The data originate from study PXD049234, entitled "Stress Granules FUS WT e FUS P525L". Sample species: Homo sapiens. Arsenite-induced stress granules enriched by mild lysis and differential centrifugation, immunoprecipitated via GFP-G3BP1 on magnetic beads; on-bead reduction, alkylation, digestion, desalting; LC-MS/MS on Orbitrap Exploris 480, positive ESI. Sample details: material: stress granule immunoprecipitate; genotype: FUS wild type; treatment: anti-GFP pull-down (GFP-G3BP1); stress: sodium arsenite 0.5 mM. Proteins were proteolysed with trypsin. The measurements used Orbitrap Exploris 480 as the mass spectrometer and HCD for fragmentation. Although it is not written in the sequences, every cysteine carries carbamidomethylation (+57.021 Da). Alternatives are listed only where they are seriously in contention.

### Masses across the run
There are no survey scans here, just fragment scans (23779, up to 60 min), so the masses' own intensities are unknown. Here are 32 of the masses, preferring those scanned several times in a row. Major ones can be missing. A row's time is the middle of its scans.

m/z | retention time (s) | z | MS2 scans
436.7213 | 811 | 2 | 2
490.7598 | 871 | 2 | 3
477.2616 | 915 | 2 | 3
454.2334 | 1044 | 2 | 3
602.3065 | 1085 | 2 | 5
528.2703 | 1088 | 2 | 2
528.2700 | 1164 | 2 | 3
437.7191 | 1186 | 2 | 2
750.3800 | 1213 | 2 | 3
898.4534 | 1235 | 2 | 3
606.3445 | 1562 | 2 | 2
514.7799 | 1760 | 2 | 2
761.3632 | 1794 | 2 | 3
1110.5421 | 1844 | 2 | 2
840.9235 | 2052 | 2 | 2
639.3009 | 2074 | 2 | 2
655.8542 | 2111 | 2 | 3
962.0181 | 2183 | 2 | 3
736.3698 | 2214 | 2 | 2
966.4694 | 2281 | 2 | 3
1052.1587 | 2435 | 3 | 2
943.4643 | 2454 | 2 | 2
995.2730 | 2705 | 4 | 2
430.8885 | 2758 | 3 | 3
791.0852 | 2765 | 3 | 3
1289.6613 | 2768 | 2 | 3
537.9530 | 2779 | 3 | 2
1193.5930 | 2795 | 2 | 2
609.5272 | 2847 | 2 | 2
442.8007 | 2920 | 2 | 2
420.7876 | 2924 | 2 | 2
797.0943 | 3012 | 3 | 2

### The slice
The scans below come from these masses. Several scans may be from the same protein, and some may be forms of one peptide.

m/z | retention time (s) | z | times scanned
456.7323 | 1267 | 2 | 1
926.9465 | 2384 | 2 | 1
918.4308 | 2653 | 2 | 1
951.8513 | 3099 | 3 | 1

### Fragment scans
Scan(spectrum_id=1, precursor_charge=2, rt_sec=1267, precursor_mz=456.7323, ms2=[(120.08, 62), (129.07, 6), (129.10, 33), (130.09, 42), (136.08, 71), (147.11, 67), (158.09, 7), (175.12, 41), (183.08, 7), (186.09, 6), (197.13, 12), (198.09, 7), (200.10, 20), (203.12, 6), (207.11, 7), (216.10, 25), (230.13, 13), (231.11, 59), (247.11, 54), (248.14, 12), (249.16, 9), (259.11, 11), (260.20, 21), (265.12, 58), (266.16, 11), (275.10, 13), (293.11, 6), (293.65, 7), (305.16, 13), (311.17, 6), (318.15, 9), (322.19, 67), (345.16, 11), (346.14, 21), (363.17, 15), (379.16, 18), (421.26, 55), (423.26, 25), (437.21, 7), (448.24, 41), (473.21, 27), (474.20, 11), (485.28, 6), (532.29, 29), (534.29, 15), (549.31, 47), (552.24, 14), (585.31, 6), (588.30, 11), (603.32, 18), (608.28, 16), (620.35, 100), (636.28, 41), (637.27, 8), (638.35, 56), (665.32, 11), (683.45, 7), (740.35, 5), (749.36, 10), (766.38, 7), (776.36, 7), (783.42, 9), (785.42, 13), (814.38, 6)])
Possible identities:
* EYAQVFR | 99%
Peak assignments:
  120.08 imm(F)
  136.08 imm(Y)
  158.09 y1-NH3
  175.12 y1
  200.10 int. AQ
  265.12 a2
  275.10 b2-H2O
  293.11 b2
  305.16 y2-NH3
  322.19 y2
  346.14 b3-H2O
  363.17 int. YAQ
  421.26 y3
  474.20 b4-H2O
  532.29 y4-NH3
  549.31 y4
  603.32 y5-NH3
  620.35 y5
  783.42 y6

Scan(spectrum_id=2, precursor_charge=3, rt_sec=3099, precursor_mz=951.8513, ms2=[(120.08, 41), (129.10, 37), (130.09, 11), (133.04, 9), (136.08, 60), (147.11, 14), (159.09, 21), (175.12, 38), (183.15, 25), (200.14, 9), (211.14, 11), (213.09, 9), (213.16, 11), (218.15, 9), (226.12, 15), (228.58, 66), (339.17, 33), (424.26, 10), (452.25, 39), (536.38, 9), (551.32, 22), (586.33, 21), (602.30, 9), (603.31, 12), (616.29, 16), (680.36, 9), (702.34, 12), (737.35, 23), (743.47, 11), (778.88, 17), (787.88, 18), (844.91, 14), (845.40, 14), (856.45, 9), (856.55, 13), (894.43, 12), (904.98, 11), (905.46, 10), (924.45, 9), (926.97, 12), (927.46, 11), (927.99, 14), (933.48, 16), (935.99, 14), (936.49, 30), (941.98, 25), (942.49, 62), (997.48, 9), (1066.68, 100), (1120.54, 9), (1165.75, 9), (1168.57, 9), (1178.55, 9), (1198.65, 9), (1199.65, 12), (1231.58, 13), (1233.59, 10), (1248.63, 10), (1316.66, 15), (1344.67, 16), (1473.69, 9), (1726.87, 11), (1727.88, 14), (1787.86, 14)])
Possible identities:
* KAVMDHISDSFLETNVPLLVLIEAAK | 90%
Peak assignments:
  120.08 imm(F)
  129.10 y1-H2O
  130.09 y1-NH3
  147.11 y1
  200.14 b2
  218.15 y2
  424.26 int. NVPL
  536.38 int. PLLVL
  616.29 b11(2+)
  737.35 b13(2+)
  743.47 y7
  778.88 b14-H2O(2+)
  787.88 b14(2+)
  844.91 b15(2+)
  856.55 y8
  894.43 b16(2+)
  997.48 b9
  1066.68 y10
  1165.75 y11
  1231.58 b11
  1316.66 a12
  1344.67 b12
  1473.69 b13
  1787.86 b16

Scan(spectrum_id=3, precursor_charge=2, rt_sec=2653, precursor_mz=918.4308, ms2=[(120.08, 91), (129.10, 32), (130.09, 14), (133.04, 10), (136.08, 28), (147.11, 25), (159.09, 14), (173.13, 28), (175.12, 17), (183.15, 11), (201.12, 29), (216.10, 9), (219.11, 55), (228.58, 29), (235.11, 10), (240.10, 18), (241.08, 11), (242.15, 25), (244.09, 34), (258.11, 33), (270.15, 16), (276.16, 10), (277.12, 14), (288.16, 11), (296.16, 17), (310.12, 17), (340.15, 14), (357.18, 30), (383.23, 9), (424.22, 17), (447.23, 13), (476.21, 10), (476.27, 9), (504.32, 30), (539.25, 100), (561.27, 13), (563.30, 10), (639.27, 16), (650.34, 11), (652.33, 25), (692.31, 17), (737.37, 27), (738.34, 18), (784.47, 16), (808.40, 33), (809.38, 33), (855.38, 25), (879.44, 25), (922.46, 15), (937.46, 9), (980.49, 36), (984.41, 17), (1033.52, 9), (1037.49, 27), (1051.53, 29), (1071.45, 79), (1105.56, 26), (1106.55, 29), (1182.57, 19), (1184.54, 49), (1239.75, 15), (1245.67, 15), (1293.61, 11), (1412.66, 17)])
Possible identities:
* (-17.03)-QALQDLLSEYMNNTGR | 99%
Peak assignments:
  136.08 imm(Y)
  175.12 y1
  296.16 b3
  357.18 int. LQD
  424.22 b4
  447.23 y4
  539.25 b5
  561.27 y5
  652.33 b6
  692.31 y6
  855.38 y7
  984.41 y8
  1071.45 y9
  1184.54 y10
  1412.66 y12
Another precursor seems to contribute: SLSLLSAETMSVLQDAPACCLPLFK (3+, m/z 917.80): y1 147.11, b2 201.12, b3 288.16, y4 504.32, y7 937.46, b10 1033.52, y9 1105.56

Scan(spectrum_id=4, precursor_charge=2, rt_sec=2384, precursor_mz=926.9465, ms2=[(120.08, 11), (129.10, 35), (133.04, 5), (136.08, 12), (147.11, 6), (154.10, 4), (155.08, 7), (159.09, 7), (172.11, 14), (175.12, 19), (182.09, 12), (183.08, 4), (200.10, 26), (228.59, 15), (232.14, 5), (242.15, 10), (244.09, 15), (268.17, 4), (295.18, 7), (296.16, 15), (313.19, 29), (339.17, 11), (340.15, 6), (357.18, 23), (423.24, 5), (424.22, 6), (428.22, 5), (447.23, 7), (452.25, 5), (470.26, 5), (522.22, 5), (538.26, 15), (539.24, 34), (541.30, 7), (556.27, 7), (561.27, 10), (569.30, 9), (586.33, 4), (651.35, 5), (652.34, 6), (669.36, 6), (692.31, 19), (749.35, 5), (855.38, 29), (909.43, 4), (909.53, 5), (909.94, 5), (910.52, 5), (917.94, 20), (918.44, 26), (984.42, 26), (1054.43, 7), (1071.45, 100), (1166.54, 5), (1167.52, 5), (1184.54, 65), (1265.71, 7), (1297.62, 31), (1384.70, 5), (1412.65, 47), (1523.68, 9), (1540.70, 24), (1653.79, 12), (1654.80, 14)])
Compared with scan 3, this peptide measures about 17.03 Da heavier. The peaks in common include that scan's y4, y5, y6, y7, y8, y9, y10 and y12. Shifted by that mass: that scan's b3 to 313.19, b5 to 556.27, b6 to 669.36.
Possible identities:
* QALQDLLSEYMNNTGR | 99%
Peak assignments:
  136.08 imm(Y)
  172.11 a2
  175.12 y1
  182.09 b2-H2O
  183.08 b2-NH3
  200.10 b2
  232.14 y2
  242.15 int. LQ
  244.09 int. QD
  295.18 b3-H2O
  296.16 b3-NH3
  313.19 b3
  357.18 int. LQD
  423.24 b4-H2O
  424.22 b4-NH3
  428.22 int. ALQD
  447.23 y4
  470.26 int. LQDL
  538.26 b5-H2O
  539.24 b5-NH3
  556.27 b5
  561.27 y5
  651.35 b6-H2O
  652.34 b6-NH3
  669.36 b6
  692.31 y6
  855.38 y7
  917.94 prec-H2O(2+)
  918.44 prec-NH3(2+)
  984.42 y8
  1054.43 y9-NH3
  1071.45 y9
  1166.54 y10-H2O
  1167.52 y10-NH3
  1184.54 y10
  1297.62 y11
  1412.65 y12
  1523.68 y13-NH3
  1540.70 y13
  1653.79 y14
  1654.80 y14 iso1

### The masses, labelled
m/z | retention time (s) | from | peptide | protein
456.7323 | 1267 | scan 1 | EYAQVFR | CTNNA2 (or a close relative)
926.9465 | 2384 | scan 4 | QALQDLLSEYMNNTGR | CTNNA2
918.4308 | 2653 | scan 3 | (-17.03)-QALQDLLSEYMNNTGR | CTNNA2
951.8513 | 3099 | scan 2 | KAVMDHISDSFLETNVPLLVLIEAAK | CTNNA2

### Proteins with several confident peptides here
- Scans 1, 2, 3 and 4: 3 peptides of Catenin alpha-2 (CTNNA2, P26232). These scans cover residues 340-355, 382-407 and 416-422 of its 953 residues. 1 of the peptides could also come from a close relative.